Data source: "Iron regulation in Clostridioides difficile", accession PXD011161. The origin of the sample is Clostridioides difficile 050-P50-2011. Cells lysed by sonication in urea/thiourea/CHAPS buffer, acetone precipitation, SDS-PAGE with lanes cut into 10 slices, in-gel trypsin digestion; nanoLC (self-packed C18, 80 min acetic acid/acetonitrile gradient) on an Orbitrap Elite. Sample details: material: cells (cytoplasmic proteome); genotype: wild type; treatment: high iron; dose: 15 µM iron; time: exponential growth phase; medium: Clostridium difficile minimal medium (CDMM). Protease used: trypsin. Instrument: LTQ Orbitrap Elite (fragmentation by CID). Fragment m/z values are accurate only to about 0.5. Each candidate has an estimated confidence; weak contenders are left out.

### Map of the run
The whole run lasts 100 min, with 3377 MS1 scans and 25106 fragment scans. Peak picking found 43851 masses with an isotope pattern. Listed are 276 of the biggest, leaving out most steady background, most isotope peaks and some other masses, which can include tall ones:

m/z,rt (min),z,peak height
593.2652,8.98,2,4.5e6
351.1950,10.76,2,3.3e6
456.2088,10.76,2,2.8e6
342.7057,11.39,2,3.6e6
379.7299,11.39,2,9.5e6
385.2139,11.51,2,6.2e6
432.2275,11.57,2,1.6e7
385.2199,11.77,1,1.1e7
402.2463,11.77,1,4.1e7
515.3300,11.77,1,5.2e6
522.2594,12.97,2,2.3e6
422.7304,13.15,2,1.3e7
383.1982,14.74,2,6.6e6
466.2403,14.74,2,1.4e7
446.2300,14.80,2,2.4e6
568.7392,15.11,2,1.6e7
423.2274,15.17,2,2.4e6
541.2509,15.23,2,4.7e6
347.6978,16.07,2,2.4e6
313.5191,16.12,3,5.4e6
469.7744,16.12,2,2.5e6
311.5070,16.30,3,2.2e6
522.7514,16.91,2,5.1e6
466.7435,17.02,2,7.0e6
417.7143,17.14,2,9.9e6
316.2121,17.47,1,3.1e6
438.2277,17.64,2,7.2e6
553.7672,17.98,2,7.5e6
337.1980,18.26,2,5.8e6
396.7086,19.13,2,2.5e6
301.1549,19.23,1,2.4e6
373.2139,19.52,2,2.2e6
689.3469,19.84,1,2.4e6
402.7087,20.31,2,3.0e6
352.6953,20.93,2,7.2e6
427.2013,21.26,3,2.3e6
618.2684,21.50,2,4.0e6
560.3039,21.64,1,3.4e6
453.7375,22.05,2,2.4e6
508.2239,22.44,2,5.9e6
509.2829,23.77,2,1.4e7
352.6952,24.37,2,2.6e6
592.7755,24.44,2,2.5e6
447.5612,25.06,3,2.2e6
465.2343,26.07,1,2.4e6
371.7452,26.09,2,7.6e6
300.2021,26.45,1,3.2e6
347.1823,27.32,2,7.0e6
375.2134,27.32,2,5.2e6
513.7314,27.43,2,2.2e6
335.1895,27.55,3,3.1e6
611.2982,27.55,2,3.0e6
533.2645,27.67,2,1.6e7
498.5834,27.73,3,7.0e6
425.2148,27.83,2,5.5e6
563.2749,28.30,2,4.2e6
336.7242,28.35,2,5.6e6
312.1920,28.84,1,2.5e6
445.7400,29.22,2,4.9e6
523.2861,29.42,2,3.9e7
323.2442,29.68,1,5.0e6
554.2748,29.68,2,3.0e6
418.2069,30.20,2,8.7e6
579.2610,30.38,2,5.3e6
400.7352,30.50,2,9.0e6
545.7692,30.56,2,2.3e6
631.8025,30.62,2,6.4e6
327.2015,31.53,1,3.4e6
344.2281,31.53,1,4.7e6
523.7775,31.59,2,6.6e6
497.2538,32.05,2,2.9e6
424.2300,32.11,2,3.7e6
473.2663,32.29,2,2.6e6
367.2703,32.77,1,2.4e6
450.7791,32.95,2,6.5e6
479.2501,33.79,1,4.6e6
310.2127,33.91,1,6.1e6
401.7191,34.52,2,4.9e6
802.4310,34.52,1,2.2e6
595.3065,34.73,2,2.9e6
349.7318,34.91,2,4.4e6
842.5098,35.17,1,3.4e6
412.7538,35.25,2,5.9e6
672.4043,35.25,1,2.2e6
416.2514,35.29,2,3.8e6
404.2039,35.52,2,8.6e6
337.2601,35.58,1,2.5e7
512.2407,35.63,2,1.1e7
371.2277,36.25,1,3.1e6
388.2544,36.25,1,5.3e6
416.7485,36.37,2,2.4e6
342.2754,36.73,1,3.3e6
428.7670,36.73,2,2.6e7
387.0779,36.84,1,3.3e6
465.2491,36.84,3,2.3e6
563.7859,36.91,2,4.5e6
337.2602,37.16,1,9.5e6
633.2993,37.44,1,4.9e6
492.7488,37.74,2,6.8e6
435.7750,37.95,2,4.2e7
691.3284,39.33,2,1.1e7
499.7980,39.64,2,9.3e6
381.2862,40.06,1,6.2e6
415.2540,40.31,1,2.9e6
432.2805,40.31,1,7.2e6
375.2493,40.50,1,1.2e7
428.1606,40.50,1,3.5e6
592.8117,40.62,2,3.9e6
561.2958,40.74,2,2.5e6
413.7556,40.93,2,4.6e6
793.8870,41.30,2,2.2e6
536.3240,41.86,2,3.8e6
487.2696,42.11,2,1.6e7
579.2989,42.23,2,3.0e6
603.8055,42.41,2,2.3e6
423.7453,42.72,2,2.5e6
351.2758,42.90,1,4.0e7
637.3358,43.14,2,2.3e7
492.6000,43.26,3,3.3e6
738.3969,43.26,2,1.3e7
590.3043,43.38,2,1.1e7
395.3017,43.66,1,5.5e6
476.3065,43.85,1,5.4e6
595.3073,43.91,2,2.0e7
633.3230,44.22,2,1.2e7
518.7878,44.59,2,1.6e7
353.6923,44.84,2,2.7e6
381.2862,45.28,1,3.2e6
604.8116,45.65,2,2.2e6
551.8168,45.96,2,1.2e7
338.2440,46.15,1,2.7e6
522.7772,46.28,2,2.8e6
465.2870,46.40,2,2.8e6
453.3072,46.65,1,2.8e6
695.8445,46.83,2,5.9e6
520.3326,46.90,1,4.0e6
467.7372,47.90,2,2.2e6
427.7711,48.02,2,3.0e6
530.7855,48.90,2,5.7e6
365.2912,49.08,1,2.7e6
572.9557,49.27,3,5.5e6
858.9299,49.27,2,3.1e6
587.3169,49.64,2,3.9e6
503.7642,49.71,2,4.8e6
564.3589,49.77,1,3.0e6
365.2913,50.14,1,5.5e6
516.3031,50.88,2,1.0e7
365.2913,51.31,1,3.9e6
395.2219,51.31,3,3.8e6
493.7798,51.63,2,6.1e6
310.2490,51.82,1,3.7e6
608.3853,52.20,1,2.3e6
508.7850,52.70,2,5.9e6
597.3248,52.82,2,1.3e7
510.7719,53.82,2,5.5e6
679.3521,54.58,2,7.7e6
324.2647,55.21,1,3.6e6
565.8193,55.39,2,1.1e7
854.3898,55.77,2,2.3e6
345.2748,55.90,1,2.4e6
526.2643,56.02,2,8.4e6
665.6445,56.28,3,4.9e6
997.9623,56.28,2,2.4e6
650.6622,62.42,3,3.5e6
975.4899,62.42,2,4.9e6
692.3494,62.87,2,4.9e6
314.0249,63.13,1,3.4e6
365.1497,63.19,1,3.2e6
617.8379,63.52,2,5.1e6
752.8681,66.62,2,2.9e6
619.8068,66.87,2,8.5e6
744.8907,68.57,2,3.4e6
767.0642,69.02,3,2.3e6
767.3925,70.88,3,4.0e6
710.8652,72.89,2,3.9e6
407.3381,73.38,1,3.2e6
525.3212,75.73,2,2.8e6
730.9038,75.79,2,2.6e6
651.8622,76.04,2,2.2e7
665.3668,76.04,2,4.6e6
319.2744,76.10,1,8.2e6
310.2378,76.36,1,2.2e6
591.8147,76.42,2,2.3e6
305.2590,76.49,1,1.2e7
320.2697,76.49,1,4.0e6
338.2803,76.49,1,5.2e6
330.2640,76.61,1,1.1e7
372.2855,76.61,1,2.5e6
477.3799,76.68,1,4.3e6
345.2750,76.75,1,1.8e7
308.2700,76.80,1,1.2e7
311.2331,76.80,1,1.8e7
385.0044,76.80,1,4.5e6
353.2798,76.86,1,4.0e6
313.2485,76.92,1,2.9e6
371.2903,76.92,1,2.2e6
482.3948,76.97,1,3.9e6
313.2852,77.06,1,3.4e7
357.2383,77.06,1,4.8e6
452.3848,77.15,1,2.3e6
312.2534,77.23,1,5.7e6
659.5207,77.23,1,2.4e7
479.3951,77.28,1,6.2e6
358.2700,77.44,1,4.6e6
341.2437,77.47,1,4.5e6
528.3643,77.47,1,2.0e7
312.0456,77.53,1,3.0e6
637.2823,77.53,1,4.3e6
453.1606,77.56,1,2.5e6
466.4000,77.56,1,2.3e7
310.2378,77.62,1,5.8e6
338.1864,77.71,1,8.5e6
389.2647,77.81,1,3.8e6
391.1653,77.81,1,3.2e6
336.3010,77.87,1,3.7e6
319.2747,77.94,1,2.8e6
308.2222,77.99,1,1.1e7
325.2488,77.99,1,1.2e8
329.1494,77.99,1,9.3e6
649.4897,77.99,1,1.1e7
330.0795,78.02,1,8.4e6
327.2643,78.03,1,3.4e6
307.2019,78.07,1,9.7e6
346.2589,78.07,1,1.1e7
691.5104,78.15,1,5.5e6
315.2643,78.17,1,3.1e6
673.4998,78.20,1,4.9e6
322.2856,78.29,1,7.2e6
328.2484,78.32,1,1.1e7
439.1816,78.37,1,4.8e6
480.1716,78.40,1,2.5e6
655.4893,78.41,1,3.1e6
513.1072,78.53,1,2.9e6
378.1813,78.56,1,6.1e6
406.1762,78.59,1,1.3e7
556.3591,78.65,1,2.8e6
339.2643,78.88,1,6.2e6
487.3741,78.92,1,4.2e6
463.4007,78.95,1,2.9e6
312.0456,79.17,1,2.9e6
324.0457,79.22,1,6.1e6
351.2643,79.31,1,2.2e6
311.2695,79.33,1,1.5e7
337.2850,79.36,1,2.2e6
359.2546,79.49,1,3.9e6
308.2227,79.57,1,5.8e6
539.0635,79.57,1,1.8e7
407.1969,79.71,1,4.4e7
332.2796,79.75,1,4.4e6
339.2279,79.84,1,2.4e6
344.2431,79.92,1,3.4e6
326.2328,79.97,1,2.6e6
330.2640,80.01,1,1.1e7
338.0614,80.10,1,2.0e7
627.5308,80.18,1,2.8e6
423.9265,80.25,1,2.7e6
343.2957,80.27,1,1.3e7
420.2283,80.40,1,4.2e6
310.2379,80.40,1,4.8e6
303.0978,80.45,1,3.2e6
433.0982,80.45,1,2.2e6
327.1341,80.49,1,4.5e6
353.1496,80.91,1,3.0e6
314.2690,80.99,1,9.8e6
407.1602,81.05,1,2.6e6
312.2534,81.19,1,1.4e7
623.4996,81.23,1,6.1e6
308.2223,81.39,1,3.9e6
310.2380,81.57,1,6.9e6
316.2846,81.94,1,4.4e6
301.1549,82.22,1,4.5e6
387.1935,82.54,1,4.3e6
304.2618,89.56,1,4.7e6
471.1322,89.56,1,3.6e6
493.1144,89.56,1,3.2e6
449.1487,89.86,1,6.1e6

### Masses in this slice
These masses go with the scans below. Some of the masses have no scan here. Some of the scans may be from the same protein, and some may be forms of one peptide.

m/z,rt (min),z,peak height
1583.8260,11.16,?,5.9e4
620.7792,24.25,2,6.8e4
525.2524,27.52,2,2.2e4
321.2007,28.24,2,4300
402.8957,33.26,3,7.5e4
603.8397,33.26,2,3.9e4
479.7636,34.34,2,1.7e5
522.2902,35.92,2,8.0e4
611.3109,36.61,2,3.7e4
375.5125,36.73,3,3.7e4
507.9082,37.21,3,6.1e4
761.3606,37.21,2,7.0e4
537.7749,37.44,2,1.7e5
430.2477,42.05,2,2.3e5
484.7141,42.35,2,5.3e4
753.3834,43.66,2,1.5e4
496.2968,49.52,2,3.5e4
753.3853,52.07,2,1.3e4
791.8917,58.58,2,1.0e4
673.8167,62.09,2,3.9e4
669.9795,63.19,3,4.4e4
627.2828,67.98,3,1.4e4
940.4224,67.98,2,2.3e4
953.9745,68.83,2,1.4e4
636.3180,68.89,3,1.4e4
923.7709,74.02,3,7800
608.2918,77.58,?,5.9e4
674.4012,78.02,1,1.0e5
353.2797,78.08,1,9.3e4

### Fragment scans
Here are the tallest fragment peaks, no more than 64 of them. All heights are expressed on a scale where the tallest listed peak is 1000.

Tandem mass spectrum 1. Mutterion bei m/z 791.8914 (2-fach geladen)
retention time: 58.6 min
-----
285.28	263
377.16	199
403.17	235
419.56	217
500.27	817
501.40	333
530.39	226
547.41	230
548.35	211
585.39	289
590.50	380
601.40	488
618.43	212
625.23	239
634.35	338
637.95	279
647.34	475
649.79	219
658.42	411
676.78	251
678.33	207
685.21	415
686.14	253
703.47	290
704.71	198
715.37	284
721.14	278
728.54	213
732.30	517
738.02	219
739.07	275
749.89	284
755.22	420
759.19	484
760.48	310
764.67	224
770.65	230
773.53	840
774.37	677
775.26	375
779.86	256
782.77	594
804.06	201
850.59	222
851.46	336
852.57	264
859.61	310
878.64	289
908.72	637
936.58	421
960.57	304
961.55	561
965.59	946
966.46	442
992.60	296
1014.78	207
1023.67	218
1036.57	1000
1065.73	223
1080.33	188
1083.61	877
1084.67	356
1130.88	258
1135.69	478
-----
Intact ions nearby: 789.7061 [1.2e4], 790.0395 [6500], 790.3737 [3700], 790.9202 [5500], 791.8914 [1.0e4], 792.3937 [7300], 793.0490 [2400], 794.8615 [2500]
Shortlist:
* NVAYVAGGGFFPNGGR | 99%
From: 2-aminoadipate transaminase (lysN, A0A031WGG4)
Interpreted peaks: 285.28 -> b3, 403.17 -> y4, 500.27 -> y5, 501.40 -> y5 isotope, 530.39 -> b5-NH3, 547.41 -> b5, 601.40 -> b6-NH3, 618.43 -> b6, 647.34 -> y6, 658.42 -> b7-NH3, 715.37 -> b8-NH3, 732.30 -> b8, 782.77 -> prec-H2O 2+, 851.46 -> y8, 908.72 -> y9, 936.58 -> b10, 965.59 -> y10, 966.46 -> y10 isotope, 1036.57 -> y11, 1065.73 -> b11-H2O, 1083.61 -> b11, 1084.67 -> b11 isotope, 1135.69 -> y12

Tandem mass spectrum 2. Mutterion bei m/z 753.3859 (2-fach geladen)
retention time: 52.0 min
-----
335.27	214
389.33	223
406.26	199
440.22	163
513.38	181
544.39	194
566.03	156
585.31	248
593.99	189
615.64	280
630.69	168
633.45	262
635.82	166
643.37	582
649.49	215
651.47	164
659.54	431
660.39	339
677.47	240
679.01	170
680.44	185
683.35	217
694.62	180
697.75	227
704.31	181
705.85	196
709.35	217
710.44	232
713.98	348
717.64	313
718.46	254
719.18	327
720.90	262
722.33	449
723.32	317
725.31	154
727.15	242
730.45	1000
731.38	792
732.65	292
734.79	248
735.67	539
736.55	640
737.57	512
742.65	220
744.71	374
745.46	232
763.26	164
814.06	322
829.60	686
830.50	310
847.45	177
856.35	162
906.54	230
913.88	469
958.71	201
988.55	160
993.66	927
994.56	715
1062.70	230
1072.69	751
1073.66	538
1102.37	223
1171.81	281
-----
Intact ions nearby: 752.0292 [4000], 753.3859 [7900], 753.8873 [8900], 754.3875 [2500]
Shortlist:
* GYNVNEVAN(deam)NVIAK | 80%
* GYNVNEVANN(deam)VIAK | 15%
The fragments leave the site open.
From: ABC transporter, permease protein (BN1095_340293, A0A069AVP4)
Interpreted peaks, taking the likeliest candidate: 335.27 -> b3, 406.26 -> a4, 544.39 -> y5, 643.37 -> y12 2+, 649.49 -> a6, 659.54 -> y6, 677.47 -> b6, 730.45 -> y7, 744.71 -> prec-H2O 2+, 829.60 -> y8, 830.50 -> y8 isotope, 847.45 -> b8, 958.71 -> y9, 1072.69 -> y10, 1073.66 -> y10 isotope, 1171.81 -> y11

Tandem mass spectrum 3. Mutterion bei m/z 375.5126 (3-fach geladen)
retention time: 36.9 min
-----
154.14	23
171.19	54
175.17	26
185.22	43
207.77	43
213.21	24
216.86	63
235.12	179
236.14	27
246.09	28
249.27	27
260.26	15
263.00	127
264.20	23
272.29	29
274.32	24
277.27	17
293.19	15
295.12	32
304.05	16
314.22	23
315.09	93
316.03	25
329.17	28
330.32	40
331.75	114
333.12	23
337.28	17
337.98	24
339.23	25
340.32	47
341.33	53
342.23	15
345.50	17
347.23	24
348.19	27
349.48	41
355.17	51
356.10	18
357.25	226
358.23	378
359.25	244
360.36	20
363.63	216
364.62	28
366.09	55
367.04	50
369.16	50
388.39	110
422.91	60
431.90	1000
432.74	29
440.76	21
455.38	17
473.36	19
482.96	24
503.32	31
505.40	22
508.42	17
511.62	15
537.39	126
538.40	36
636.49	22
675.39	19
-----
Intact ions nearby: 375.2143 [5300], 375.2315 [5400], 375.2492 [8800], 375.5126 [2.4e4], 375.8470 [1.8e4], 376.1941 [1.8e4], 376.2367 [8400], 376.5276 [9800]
Shortlist:
* DFSLDDEKR | 98%
From: ABC transporter, permease protein (BN1095_340293, A0A069AVP4)
Interpreted peaks: 175.17 -> y1, 235.12 -> a2, 263.00 -> b2, 331.75 -> y5 2+, 388.39 -> y6 2+, 431.90 -> y7 2+

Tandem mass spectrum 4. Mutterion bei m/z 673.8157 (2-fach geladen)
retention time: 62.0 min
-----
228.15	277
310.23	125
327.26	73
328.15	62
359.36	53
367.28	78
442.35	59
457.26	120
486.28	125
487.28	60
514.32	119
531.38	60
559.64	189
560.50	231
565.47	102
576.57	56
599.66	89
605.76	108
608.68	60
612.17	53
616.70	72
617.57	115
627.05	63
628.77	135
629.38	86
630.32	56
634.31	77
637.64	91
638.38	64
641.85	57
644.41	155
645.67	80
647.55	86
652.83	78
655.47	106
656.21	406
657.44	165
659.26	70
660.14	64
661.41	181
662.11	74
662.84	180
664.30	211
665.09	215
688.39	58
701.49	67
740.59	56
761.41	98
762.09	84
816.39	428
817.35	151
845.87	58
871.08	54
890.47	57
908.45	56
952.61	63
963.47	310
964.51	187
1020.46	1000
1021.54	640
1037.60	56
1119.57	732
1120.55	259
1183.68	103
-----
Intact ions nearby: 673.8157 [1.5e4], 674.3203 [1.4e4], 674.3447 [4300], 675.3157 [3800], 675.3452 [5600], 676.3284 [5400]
Shortlist:
* LNVGFDDEFYK | 99%
From: Adenosylcobinamide-GDP ribazoletransferase (cobS, Q180T5)
Interpreted peaks: 228.15 -> b2, 310.23 -> y2 or b3-NH3, 327.26 -> b3, 367.28 -> b4-NH3, 457.26 -> y3, 514.32 -> b5-NH3, 531.38 -> b5, 560.50 -> y9 2+, 617.57 -> y10 2+, 629.38 -> b6-NH3, 665.09 -> prec-H2O 2+, 701.49 -> y5, 761.41 -> b7, 816.39 -> y6, 817.35 -> y6 isotope, 890.47 -> b8, 963.47 -> y7, 964.51 -> y7 isotope, 1020.46 -> y8, 1021.54 -> y8 isotope, 1037.60 -> b9, 1119.57 -> y9, 1120.55 -> y9 isotope

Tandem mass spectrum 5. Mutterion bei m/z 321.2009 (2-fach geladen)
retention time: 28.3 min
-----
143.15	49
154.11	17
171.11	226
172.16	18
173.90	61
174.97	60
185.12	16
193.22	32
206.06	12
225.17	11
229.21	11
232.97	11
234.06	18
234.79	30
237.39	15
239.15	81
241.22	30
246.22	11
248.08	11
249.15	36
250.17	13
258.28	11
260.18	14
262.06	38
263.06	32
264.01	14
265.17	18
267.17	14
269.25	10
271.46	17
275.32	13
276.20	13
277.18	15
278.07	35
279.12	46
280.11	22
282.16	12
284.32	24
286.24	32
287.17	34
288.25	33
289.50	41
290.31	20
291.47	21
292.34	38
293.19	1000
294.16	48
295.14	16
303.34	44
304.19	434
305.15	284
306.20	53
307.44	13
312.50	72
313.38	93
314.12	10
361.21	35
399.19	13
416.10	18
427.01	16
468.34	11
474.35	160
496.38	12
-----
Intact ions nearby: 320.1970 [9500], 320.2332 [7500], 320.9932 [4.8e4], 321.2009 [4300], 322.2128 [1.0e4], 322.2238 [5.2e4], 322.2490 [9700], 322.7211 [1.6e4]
Shortlist: no confident match

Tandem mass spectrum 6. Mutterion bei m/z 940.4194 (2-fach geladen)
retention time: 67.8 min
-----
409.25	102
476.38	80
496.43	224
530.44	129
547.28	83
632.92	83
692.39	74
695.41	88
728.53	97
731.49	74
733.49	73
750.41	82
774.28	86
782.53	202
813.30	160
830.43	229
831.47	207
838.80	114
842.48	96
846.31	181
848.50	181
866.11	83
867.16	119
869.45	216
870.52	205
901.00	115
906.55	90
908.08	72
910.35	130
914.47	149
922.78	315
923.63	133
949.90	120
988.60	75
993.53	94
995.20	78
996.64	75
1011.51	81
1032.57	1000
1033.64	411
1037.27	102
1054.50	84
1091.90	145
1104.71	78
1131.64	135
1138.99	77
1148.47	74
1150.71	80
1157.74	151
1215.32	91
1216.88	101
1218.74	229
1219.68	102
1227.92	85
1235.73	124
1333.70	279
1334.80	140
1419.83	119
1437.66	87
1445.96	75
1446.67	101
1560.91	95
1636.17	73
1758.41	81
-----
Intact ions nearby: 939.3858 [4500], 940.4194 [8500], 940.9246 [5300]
Shortlist:
* DGFNLDSVYSSQASFDK | 99%
From: ABC transporter, permease protein (BN1095_340293, A0A069AVP4)
Interpreted peaks: 409.25 -> y3, 496.43 -> y4, 530.44 -> b5-NH3, 547.28 -> b5, 695.41 -> y6, 731.49 -> b7-H2O, 782.53 -> y7, 830.43 -> b8-H2O, 848.50 -> b8, 869.45 -> y8, 993.53 -> b9-H2O, 1011.51 -> b9, 1032.57 -> y9, 1033.64 -> y9 isotope, 1131.64 -> y10, 1218.74 -> y11, 1219.68 -> y11 isotope, 1333.70 -> y12, 1334.80 -> y12 isotope, 1446.67 -> y13, 1560.91 -> y14

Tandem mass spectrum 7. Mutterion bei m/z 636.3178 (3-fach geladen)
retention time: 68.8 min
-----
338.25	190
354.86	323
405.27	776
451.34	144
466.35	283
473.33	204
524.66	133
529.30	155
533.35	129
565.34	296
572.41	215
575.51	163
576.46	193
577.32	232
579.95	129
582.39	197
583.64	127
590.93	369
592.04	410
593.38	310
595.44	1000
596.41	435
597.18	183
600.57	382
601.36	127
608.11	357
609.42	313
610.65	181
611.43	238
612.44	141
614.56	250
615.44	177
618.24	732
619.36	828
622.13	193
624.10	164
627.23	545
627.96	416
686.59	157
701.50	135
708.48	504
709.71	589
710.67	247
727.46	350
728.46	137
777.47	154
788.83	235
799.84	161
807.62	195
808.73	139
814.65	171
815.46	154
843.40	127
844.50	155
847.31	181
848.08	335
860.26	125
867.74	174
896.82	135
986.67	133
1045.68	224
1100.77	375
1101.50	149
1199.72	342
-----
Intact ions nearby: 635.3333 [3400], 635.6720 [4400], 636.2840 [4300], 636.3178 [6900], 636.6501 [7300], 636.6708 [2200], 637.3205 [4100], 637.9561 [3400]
Shortlist:
* VDNSLVVDEEVIEQYR | 99%
From: D-proline reductase proprotein prdA (prdA, Q17ZY9)
Interpreted peaks: 338.25 -> y2, 354.86 -> y5 2+, 466.35 -> y3, 529.30 -> b5, 533.35 -> y8 2+, 590.93 -> y9 2+, 595.44 -> y4, 596.41 -> y4 isotope, 600.57 -> b11 2+, 611.43 -> b6-NH3, 708.48 -> y5, 727.46 -> b7, 728.46 -> b7 isotope, 807.62 -> y6, 847.31 -> y14 2+, 1199.72 -> b11

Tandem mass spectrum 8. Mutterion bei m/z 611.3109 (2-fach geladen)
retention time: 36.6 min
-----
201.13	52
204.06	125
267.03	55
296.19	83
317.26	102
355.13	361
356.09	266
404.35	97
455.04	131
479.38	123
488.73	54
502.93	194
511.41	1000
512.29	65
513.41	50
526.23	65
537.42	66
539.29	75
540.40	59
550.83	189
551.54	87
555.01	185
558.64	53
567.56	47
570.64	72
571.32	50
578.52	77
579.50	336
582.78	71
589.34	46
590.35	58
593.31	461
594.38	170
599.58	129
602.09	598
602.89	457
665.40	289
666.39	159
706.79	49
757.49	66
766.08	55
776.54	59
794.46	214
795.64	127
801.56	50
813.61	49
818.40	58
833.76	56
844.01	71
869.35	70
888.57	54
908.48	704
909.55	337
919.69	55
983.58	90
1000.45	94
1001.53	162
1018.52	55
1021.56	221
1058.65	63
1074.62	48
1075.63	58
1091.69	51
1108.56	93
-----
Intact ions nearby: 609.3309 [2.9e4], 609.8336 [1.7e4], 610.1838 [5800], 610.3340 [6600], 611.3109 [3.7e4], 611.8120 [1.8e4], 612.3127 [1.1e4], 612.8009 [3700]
Shortlist:
* ISINENM(ox)SLGK | 99%
From: Multidrug export protein MepA (KRQ00_002745, A0A9P3YQR2)
Interpreted peaks: 201.13 -> b2, 204.06 -> y2, 296.19 -> b3-H2O, 317.26 -> y3, 404.35 -> y4, 455.04 -> y8 2+, 511.41 -> y9 2+, 539.29 -> b5-H2O, 551.54 -> y5, 555.01 -> y10 2+, 602.09 -> prec-H2O 2+, 665.40 -> y6, 666.39 -> y6 isotope, 776.54 -> y7-H2O, 794.46 -> y7, 795.64 -> y7 isotope, 818.40 -> b7, 888.57 -> b8-NH3, 908.48 -> y8, 909.55 -> y8 isotope, 1000.45 -> b9-H2O, 1001.53 -> b9-NH3, 1018.52 -> b9, 1021.56 -> y9, 1058.65 -> b10-NH3, 1075.63 -> b10, 1108.56 -> y10

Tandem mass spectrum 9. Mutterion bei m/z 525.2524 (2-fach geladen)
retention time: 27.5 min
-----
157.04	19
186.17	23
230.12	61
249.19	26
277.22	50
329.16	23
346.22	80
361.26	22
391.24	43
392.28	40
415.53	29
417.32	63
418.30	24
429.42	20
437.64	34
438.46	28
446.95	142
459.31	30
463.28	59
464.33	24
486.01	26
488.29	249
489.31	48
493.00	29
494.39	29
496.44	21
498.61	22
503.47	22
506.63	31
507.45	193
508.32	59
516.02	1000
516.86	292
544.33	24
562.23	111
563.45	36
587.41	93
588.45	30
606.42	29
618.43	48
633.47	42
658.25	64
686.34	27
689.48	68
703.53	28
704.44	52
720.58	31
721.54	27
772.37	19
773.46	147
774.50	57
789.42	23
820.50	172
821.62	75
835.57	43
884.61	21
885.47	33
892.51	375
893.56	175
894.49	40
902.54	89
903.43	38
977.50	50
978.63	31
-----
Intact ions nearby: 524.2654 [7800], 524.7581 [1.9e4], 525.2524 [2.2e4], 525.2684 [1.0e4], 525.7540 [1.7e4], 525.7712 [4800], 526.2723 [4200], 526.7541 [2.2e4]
Shortlist:
* FEDAVAAGNR | 99%
From: Small ribosomal subunit protein bS20 (rpsT, Q182G1)
Interpreted peaks: 249.19 -> a2, 277.22 -> b2, 346.22 -> y3, 417.32 -> y4, 418.30 -> y4 isotope, 463.28 -> b4, 464.33 -> b4 isotope, 488.29 -> y5, 489.31 -> y5 isotope, 516.02 -> prec-H2O 2+, 544.33 -> b5-H2O, 562.23 -> b5, 587.41 -> y6, 588.45 -> y6 isotope, 633.47 -> b6, 686.34 -> b7-H2O, 704.44 -> b7, 773.46 -> y8, 774.50 -> y8 isotope, 885.47 -> y9-NH3, 902.54 -> y9, 903.43 -> y9 isotope

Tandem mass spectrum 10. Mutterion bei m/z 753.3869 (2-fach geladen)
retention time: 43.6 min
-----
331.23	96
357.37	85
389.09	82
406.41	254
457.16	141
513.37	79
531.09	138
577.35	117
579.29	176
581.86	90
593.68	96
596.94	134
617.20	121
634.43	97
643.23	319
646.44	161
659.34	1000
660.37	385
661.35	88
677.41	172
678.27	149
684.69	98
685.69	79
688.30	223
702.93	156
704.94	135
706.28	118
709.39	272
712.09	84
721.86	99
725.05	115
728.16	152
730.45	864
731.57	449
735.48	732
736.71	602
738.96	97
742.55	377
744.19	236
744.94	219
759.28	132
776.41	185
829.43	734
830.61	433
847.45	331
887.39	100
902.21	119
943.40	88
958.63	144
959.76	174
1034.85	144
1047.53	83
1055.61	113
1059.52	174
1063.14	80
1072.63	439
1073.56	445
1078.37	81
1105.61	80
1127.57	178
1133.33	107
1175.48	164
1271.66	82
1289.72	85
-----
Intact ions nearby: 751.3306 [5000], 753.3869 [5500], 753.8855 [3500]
Shortlist:
* GYNVNEVANN(deam)VIAK | 80%
* GYNVNEVAN(deam)NVIAK | 15%
The fragments leave the site open.
From: ABC transporter, permease protein (BN1095_340293, A0A069AVP4)
Interpreted peaks, taking the likeliest candidate: 331.23 -> y3, 643.23 -> y12 2+, 659.34 -> y6, 660.37 -> y6 isotope, 677.41 -> b6, 725.05 -> y13 2+, 730.45 -> y7, 731.57 -> y7 isotope, 759.28 -> b7-NH3, 776.41 -> b7, 829.43 -> y8, 830.61 -> y8 isotope, 847.45 -> b8, 943.40 -> b9-H2O, 958.63 -> y9, 1055.61 -> y10-NH3, 1059.52 -> b10-NH3, 1072.63 -> y10, 1175.48 -> b11, 1271.66 -> b12-NH3

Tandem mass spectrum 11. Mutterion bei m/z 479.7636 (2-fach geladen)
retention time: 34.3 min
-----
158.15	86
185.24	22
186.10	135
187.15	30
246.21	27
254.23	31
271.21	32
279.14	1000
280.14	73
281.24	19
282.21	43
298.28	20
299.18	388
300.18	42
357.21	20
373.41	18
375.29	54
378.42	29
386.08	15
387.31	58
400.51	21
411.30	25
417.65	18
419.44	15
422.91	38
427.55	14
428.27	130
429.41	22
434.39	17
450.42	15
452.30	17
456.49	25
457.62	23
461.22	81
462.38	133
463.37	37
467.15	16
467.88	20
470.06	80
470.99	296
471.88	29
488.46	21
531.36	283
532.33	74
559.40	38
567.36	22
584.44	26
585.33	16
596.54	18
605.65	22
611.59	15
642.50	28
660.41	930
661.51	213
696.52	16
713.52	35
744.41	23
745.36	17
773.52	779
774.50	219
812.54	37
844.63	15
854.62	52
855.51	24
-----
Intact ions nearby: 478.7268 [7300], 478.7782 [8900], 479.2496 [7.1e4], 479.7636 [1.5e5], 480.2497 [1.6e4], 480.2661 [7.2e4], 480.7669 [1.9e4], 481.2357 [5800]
Shortlist:
* NAIEGVEVK | 99%
From: D-proline reductase proprotein prdA (prdA, Q17ZY9)
Interpreted peaks: 158.15 -> a2, 186.10 -> b2, 246.21 -> y2, 271.21 -> a3, 282.21 -> b3-NH3, 299.18 -> b3, 375.29 -> y3, 387.31 -> y7 2+, 411.30 -> b4-NH3, 422.91 -> y8 2+, 428.27 -> b4, 429.41 -> b4 isotope, 470.99 -> prec-H2O 2+, 531.36 -> y5, 532.33 -> y5 isotope, 567.36 -> b6-NH3, 584.44 -> b6, 660.41 -> y6, 661.51 -> y6 isotope, 713.52 -> b7, 773.52 -> y7, 774.50 -> y7 isotope, 812.54 -> b8

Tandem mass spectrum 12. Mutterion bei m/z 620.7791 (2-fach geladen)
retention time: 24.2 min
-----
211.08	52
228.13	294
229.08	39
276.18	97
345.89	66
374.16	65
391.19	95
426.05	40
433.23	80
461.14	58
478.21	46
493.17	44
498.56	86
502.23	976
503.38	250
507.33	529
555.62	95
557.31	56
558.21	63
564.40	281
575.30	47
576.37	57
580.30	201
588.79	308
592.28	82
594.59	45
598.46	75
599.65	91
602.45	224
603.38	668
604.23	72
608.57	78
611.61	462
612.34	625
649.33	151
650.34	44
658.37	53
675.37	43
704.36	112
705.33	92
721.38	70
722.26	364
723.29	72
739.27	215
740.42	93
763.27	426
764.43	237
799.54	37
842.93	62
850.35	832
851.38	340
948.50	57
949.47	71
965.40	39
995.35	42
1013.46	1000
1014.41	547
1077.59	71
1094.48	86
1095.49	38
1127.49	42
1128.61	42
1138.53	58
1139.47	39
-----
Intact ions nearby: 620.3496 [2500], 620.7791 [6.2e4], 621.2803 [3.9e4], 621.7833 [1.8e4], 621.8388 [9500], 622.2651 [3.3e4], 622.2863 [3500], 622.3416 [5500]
Shortlist:
* LNYSNM(ox)PEEK | 99%
From: 2-aminoadipate transaminase (lysN, A0A031WGG4)
Interpreted peaks: 211.08 -> b2-NH3, 228.13 -> b2, 276.18 -> y2, 374.16 -> b3-NH3, 391.19 -> b3, 461.14 -> b4-NH3, 478.21 -> b4, 502.23 -> y4, 503.38 -> y4 isotope, 507.33 -> y8 2+, 564.40 -> y9 2+, 575.30 -> b5-NH3, 592.28 -> b5, 611.61 -> prec-H2O 2+, 649.33 -> y5, 650.34 -> y5 isotope, 721.38 -> b6-H2O, 722.26 -> b6-NH3, 723.29 -> b6-NH3 isotope, 739.27 -> b6, 740.42 -> b6 isotope, 763.27 -> y6, 764.43 -> y6 isotope, 850.35 -> y7, 851.38 -> y7 isotope, 948.50 -> b8-NH3, 965.40 -> b8, 995.35 -> y8-H2O, 1013.46 -> y8, 1014.41 -> y8 isotope, 1094.48 -> b9, 1095.49 -> b9 isotope, 1127.49 -> y9

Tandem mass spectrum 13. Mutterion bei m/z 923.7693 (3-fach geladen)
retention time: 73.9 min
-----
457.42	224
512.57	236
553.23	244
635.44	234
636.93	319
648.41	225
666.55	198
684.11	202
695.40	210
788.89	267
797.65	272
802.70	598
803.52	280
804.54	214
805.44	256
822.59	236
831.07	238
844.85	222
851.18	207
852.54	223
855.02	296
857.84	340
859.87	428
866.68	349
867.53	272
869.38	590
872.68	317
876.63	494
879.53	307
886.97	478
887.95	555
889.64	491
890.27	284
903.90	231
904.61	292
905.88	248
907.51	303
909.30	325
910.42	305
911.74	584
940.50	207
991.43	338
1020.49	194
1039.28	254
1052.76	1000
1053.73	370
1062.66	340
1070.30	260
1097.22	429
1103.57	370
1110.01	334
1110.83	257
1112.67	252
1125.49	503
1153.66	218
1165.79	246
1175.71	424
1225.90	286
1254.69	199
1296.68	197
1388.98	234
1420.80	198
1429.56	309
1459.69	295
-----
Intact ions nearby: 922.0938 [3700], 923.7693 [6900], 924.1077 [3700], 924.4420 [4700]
Shortlist:
* AFDTLM(ox)SQNSYSNEIYQLDLVSSK | 90%
From: ABC transporter, permease protein (BN1095_340293, A0A069AVP4)
Interpreted peaks: 648.41 -> y6, 695.40 -> b6, 802.70 -> b14 2+, 859.87 -> b15 2+, 889.64 -> y8, 1052.76 -> y9, 1053.73 -> y9 isotope, 1165.79 -> y10, 1175.71 -> b20 2+

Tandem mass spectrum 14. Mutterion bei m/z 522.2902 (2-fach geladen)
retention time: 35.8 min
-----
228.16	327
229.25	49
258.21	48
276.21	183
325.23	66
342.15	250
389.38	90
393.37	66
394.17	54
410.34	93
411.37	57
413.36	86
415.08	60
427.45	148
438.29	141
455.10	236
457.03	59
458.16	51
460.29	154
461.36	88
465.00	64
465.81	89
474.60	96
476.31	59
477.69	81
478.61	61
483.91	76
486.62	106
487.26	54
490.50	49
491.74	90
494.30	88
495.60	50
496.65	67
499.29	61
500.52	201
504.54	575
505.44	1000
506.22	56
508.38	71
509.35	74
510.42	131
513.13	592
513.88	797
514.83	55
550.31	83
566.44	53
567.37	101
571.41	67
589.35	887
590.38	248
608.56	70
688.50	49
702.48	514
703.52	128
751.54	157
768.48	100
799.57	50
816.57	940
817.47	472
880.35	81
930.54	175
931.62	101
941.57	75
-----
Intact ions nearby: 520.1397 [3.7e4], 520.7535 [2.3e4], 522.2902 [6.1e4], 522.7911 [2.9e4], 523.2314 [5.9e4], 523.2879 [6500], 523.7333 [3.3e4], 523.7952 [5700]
Shortlist:
* LNNIEAIEK | 99%
From: D-proline reductase proprotein prdA (prdA, Q17ZY9)
Interpreted peaks: 228.16 -> b2, 258.21 -> y2-H2O, 276.21 -> y2, 325.23 -> b3-NH3, 342.15 -> b3, 389.38 -> y3, 438.29 -> b4-NH3, 460.29 -> y4, 465.81 -> y8 2+, 513.13 -> prec-H2O 2+, 566.44 -> b5-H2O, 567.37 -> b5-NH3, 571.41 -> y5-H2O, 589.35 -> y5, 590.38 -> y5 isotope, 702.48 -> y6, 703.52 -> y6 isotope, 768.48 -> b7, 816.57 -> y7, 817.47 -> y7 isotope, 930.54 -> y8, 931.62 -> y8 isotope

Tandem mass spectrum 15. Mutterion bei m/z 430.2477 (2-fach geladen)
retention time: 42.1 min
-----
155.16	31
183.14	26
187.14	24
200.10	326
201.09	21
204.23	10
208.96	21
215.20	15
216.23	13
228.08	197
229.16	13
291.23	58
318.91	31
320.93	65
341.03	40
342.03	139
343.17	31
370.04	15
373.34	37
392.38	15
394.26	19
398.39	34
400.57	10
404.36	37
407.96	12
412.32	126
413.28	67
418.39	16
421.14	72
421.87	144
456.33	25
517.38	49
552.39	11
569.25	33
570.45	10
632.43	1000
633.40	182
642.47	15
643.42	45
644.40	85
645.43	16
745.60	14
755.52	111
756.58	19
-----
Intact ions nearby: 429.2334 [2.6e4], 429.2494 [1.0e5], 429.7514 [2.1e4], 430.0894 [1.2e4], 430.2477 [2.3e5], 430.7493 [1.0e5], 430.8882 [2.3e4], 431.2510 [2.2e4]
Shortlist:
* NIDLISGK | 99%
From: ABC transporter permease (KRM00_000294, A0A9Q9QRA1)
Interpreted peaks: 187.14 -> y2-NH3, 200.10 -> a2, 204.23 -> y2, 228.08 -> b2, 291.23 -> y3, 343.17 -> b3, 373.34 -> y7 2+, 404.36 -> y4, 456.33 -> b4, 517.38 -> y5, 569.25 -> b5, 632.43 -> y6, 633.40 -> y6 isotope

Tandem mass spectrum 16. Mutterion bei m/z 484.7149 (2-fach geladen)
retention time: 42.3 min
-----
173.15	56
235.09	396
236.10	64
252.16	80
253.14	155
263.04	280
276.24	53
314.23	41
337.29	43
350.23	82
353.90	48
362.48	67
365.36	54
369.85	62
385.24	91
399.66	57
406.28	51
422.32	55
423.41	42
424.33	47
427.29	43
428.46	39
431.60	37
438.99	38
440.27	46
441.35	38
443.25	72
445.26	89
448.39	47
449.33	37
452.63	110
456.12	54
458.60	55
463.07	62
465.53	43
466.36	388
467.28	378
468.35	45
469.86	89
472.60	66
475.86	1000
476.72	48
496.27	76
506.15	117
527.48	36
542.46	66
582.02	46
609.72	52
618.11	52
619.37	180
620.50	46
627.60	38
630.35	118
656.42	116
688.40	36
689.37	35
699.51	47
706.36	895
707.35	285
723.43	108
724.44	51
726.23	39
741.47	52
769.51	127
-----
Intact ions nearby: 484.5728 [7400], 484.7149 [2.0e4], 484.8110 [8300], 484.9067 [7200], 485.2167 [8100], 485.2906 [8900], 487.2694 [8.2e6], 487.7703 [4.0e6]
Shortlist:
* DFSLDDEK | 95%
From: ABC transporter, permease protein (BN1095_340293, A0A069AVP4)
Interpreted peaks: 235.09 -> a2, 263.04 -> b2, 276.24 -> y2, 350.23 -> b3, 445.26 -> b4-H2O, 475.86 -> prec-H2O 2+, 506.15 -> y4, 619.37 -> y5, 620.50 -> y5 isotope, 688.40 -> y6-H2O, 706.36 -> y6, 707.35 -> y6 isotope

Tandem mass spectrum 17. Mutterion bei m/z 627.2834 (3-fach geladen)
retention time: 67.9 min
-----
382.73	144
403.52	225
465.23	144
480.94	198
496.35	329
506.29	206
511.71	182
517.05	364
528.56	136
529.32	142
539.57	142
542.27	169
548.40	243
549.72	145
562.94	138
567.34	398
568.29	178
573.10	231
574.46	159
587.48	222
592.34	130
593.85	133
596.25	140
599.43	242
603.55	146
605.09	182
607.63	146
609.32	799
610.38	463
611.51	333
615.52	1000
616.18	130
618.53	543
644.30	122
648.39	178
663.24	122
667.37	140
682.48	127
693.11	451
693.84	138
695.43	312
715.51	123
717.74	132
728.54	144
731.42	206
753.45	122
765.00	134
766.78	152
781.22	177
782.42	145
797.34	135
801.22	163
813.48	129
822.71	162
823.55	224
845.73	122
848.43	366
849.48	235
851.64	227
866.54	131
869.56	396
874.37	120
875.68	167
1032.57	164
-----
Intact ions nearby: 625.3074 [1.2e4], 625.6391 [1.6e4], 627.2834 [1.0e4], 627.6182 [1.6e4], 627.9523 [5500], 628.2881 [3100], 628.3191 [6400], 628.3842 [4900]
Same neutral mass as scan 6, in a different charge state and at about the same time. The peaks in common include that scan's b8, y4, y6, y7, y8 and y9.
Shortlist:
* DGFNLDSVYSSQASFDK | 99%
From: ABC transporter, permease protein (BN1095_340293, A0A069AVP4)
Interpreted peaks: 496.35 -> y4, 506.29 -> b9 2+, 517.05 -> y9 2+, 529.32 -> b5-H2O, 549.72 -> b10 2+, 567.34 -> y5, 568.29 -> y5 isotope, 644.30 -> b6-H2O, 667.37 -> y12 2+, 693.11 -> b13 2+, 695.43 -> y6, 731.42 -> b7-H2O, 781.22 -> y14 2+, 782.42 -> y7, 848.43 -> b8, 849.48 -> b8 isotope, 869.56 -> y8, 1032.57 -> y9

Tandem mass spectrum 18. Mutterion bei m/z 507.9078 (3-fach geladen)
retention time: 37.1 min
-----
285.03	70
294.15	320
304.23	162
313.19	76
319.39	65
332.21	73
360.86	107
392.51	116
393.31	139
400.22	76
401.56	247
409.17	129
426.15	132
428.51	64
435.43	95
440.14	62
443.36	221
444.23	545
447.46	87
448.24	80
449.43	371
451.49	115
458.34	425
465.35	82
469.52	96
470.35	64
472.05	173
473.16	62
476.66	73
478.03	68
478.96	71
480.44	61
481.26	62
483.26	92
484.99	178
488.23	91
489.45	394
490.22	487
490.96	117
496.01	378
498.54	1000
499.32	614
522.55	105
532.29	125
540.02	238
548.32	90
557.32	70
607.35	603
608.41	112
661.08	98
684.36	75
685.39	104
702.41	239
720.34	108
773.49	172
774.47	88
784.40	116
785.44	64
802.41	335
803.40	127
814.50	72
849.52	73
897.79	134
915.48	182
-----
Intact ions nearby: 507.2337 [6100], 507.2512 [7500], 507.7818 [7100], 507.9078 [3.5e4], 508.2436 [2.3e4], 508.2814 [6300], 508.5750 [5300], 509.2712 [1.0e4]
Shortlist:
* EANETQELVVDM(ox)K | 99%
From: D-proline reductase proprotein prdA (prdA, Q17ZY9)
Interpreted peaks: 294.15 -> y2, 304.23 -> y5 2+, 360.86 -> y6 2+, 409.17 -> y3, 444.23 -> b4, 449.43 -> b8-H2O 2+, 458.34 -> b8 2+, 480.44 -> y8-H2O 2+, 489.45 -> y8 2+, 540.02 -> y9 2+, 548.32 -> b10-H2O 2+, 557.32 -> b10 2+, 607.35 -> y5, 608.41 -> y5 isotope, 720.34 -> y6, 802.41 -> b7, 803.40 -> b7 isotope, 849.52 -> y7, 915.48 -> b8

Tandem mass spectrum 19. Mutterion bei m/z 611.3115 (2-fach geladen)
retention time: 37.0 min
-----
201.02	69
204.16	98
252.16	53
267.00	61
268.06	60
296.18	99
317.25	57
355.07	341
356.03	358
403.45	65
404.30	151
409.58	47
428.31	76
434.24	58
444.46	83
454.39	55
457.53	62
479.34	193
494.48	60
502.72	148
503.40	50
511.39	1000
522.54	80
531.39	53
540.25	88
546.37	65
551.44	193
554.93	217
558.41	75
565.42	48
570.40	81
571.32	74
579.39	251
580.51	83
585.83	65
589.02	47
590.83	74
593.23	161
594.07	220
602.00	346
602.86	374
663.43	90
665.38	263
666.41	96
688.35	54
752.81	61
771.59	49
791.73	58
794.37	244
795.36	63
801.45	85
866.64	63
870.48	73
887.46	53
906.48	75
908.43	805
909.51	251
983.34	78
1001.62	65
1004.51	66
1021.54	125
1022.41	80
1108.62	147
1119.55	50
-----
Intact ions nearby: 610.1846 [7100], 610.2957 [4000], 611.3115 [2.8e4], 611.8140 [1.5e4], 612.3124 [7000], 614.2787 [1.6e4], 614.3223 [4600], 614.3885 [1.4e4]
The same precursor as scan 8 and at about the same time. The peaks in common include scan 8's y5, y6, y7, y8, y9, y9 2+, y10 and y10 2+.
Shortlist:
* ISINENM(ox)SLGK | 99%
From: Multidrug export protein MepA (KRQ00_002745, A0A9P3YQR2)
Interpreted peaks: 201.02 -> b2, 204.16 -> y2, 296.18 -> b3-H2O, 317.25 -> y3, 404.30 -> y4, 428.31 -> b4, 511.39 -> y9 2+, 540.25 -> b5-NH3, 551.44 -> y5, 554.93 -> y10 2+, 602.00 -> prec-H2O 2+, 665.38 -> y6, 666.41 -> y6 isotope, 794.37 -> y7, 795.36 -> y7 isotope, 801.45 -> b7-NH3, 887.46 -> b8-H2O, 908.43 -> y8, 909.51 -> y8 isotope, 1001.62 -> b9-NH3, 1004.51 -> y9-NH3, 1021.54 -> y9, 1022.41 -> y9 isotope, 1108.62 -> y10

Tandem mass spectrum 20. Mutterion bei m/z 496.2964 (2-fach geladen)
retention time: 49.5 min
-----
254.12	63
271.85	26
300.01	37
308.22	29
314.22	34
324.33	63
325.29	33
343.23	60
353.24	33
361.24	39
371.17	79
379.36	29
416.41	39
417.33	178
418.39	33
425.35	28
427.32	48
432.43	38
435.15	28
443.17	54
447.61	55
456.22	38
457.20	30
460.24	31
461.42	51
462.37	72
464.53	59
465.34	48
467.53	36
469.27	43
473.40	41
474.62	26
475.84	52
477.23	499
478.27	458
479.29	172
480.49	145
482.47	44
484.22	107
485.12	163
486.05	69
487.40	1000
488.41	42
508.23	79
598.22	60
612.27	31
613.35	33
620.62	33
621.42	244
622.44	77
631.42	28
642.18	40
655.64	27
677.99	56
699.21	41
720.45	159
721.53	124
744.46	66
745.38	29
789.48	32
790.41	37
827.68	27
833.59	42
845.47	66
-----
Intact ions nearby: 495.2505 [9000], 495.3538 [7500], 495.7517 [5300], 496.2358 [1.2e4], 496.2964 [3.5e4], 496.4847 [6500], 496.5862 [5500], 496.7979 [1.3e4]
Shortlist:
* GTLVIM(ox)LTK | 99%
From: ABC transporter permease (KRM00_000294, A0A9Q9QRA1)
Interpreted peaks: 254.12 -> b3-H2O, 353.24 -> b4-H2O, 361.24 -> y3, 371.17 -> b4, 417.33 -> y7 2+, 484.22 -> b5, 487.40 -> prec-H2O 2+, 508.23 -> y4, 613.35 -> b6-H2O, 621.42 -> y5, 622.44 -> y5 isotope, 631.42 -> b6, 720.45 -> y6, 744.46 -> b7, 745.38 -> b7 isotope, 833.59 -> y7, 845.47 -> b8

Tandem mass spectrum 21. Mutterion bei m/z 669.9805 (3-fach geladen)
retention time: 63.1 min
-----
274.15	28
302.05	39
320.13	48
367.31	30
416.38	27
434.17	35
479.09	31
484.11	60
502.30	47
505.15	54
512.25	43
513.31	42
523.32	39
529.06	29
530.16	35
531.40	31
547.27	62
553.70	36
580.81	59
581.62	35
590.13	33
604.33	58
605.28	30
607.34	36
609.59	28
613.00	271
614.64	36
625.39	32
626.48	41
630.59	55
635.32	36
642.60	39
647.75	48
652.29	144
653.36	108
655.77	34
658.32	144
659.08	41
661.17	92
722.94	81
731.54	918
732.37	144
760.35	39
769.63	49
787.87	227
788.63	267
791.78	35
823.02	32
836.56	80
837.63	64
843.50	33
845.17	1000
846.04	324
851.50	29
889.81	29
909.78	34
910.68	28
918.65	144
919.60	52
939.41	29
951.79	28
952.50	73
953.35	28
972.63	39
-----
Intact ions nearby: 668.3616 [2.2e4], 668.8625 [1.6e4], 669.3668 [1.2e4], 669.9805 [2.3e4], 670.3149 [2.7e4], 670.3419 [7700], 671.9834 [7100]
Against scan 17, the neutral mass is about 128.09 Da heavier. Moved by the same mass, divided by the ion's charge: that scan's y9 2+ to 580.81 (y10 2+ here), y12 2+ to 731.54 (y13 2+ here), y14 2+ to 845.17 (y15 2+ here).
Shortlist:
* DGFNLDSVYSSQASFDKK | 90%
From: ABC transporter, permease protein (BN1095_340293, A0A069AVP4)
Interpreted peaks: 320.13 -> b3, 434.17 -> b4, 547.27 -> b5, 580.81 -> y10 2+, 613.00 -> y16 3+, 731.54 -> y13 2+, 787.87 -> y14 2+, 845.17 -> y15 2+, 918.65 -> y16 2+

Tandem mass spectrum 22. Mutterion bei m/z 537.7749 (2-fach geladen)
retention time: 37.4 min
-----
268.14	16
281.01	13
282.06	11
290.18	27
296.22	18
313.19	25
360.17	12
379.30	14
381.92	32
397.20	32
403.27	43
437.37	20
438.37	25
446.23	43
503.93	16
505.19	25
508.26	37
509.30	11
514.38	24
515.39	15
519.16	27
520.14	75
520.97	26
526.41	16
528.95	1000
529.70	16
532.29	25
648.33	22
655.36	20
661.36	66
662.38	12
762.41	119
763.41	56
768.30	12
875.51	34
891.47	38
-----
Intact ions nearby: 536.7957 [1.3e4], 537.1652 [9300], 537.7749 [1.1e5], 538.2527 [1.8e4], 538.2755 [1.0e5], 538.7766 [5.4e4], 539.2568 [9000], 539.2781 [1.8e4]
Shortlist:
* QAITEELDR | 99%
From: Membrane protein (KRQ00_000102, A0A2S1QMD7)
Interpreted peaks: 290.18 -> y2, 296.22 -> b3-NH3, 313.19 -> b3, 381.92 -> y6 2+, 397.20 -> b4-NH3, 403.27 -> y3, 438.37 -> y7 2+, 514.38 -> y4-H2O, 528.95 -> prec-H2O 2+, 532.29 -> y4, 655.36 -> b6-NH3, 661.36 -> y5, 662.38 -> y5 isotope, 762.41 -> y6, 763.41 -> y6 isotope, 875.51 -> y7

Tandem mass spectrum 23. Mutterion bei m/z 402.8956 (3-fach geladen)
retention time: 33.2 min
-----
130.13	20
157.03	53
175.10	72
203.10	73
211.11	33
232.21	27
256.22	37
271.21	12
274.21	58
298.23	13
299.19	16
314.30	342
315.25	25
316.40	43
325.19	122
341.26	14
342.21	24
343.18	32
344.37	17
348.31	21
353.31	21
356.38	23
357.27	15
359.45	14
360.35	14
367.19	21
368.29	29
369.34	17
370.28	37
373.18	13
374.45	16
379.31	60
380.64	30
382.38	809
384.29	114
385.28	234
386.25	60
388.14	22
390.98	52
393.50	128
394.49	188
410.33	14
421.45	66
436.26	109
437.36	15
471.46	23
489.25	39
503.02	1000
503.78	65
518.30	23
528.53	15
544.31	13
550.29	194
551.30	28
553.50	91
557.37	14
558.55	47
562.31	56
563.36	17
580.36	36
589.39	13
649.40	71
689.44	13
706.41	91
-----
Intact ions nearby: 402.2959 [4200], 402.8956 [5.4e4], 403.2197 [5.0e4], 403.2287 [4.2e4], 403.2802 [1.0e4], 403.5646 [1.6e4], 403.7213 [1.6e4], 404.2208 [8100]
Shortlist:
* TTYVDVGPVKK | 99%
From: ABC transporter, permease protein (BN1095_340293, A0A069AVP4)
Interpreted peaks: 175.10 -> a2, 203.10 -> b2, 314.30 -> y6 2+, 421.45 -> y8 2+, 471.46 -> y4, 503.02 -> y9 2+, 553.50 -> y10 2+, 580.36 -> b5

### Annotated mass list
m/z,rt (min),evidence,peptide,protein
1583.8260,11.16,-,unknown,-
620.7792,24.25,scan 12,LNYSNM(ox)PEEK,lysN
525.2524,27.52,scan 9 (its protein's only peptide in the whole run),FEDAVAAGNR,rpsT (rests on one peptide)
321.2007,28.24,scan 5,unknown,-
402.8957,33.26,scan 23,TTYVDVGPVKK,"ABC transporter, permease protein (A0A069AVP4)"
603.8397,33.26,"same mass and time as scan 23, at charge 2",TTYVDVGPVKK,"ABC transporter, permease protein (A0A069AVP4)"
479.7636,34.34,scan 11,NAIEGVEVK,prdA
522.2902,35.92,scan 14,LNNIEAIEK,prdA
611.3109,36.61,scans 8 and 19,ISINENM(ox)SLGK,Multidrug export protein MepA (A0A9P3YQR2)
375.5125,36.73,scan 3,DFSLDDEKR,"ABC transporter, permease protein (A0A069AVP4)"
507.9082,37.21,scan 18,EANETQELVVDM(ox)K,prdA
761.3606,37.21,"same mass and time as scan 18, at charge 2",EANETQELVVDM(ox)K,prdA
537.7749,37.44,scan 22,QAITEELDR,Membrane protein (A0A2S1QMD7)
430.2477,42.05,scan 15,NIDLISGK,ABC transporter permease (A0A9Q9QRA1)
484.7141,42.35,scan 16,DFSLDDEK,"ABC transporter, permease protein (A0A069AVP4)"
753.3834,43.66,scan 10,GYNVNEVANN(deam)VIAK (site uncertain),"ABC transporter, permease protein (A0A069AVP4)"
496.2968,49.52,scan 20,GTLVIM(ox)LTK,ABC transporter permease (A0A9Q9QRA1)
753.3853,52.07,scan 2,GYNVNEVAN(deam)NVIAK (site uncertain),"ABC transporter, permease protein (A0A069AVP4)"
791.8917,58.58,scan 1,NVAYVAGGGFFPNGGR,lysN
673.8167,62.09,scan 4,LNVGFDDEFYK,cobS
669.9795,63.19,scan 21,DGFNLDSVYSSQASFDKK,"ABC transporter, permease protein (A0A069AVP4)"
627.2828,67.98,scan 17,DGFNLDSVYSSQASFDK,"ABC transporter, permease protein (A0A069AVP4)"
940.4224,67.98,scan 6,DGFNLDSVYSSQASFDK,"ABC transporter, permease protein (A0A069AVP4)"
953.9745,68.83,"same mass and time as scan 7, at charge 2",VDNSLVVDEEVIEQYR,prdA
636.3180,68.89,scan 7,VDNSLVVDEEVIEQYR,prdA
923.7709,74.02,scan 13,AFDTLM(ox)SQNSYSNEIYQLDLVSSK,"ABC transporter, permease protein (A0A069AVP4)"
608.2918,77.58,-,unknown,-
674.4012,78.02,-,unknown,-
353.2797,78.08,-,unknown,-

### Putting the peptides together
- Scans 1 and 12: 2 peptides of 2-aminoadipate transaminase (lysN, A0A031WGG4). These scans cover residues 348-363 and 369-378 of its 398 residues.
- Scans 2, 3, 6, 10, 13, 16, 17, 21 and 23: 7 peptides of ABC transporter, permease protein (BN1095_340293, A0A069AVP4). These scans cover residues 103-131, 142-150 and 217-254 of its 410 residues.
- Scans 7, 11, 14 and 18: 4 peptides of D-proline reductase proprotein prdA (prdA, Q17ZY9). These scans cover residues 209-221, 343-358, 568-576 and 588-596 of its 626 residues.
- Scans 15 and 20: 2 peptides of ABC transporter permease (KRM00_000294, A0A9Q9QRA1). These scans cover residues 95-103 and 212-219 of its 252 residues.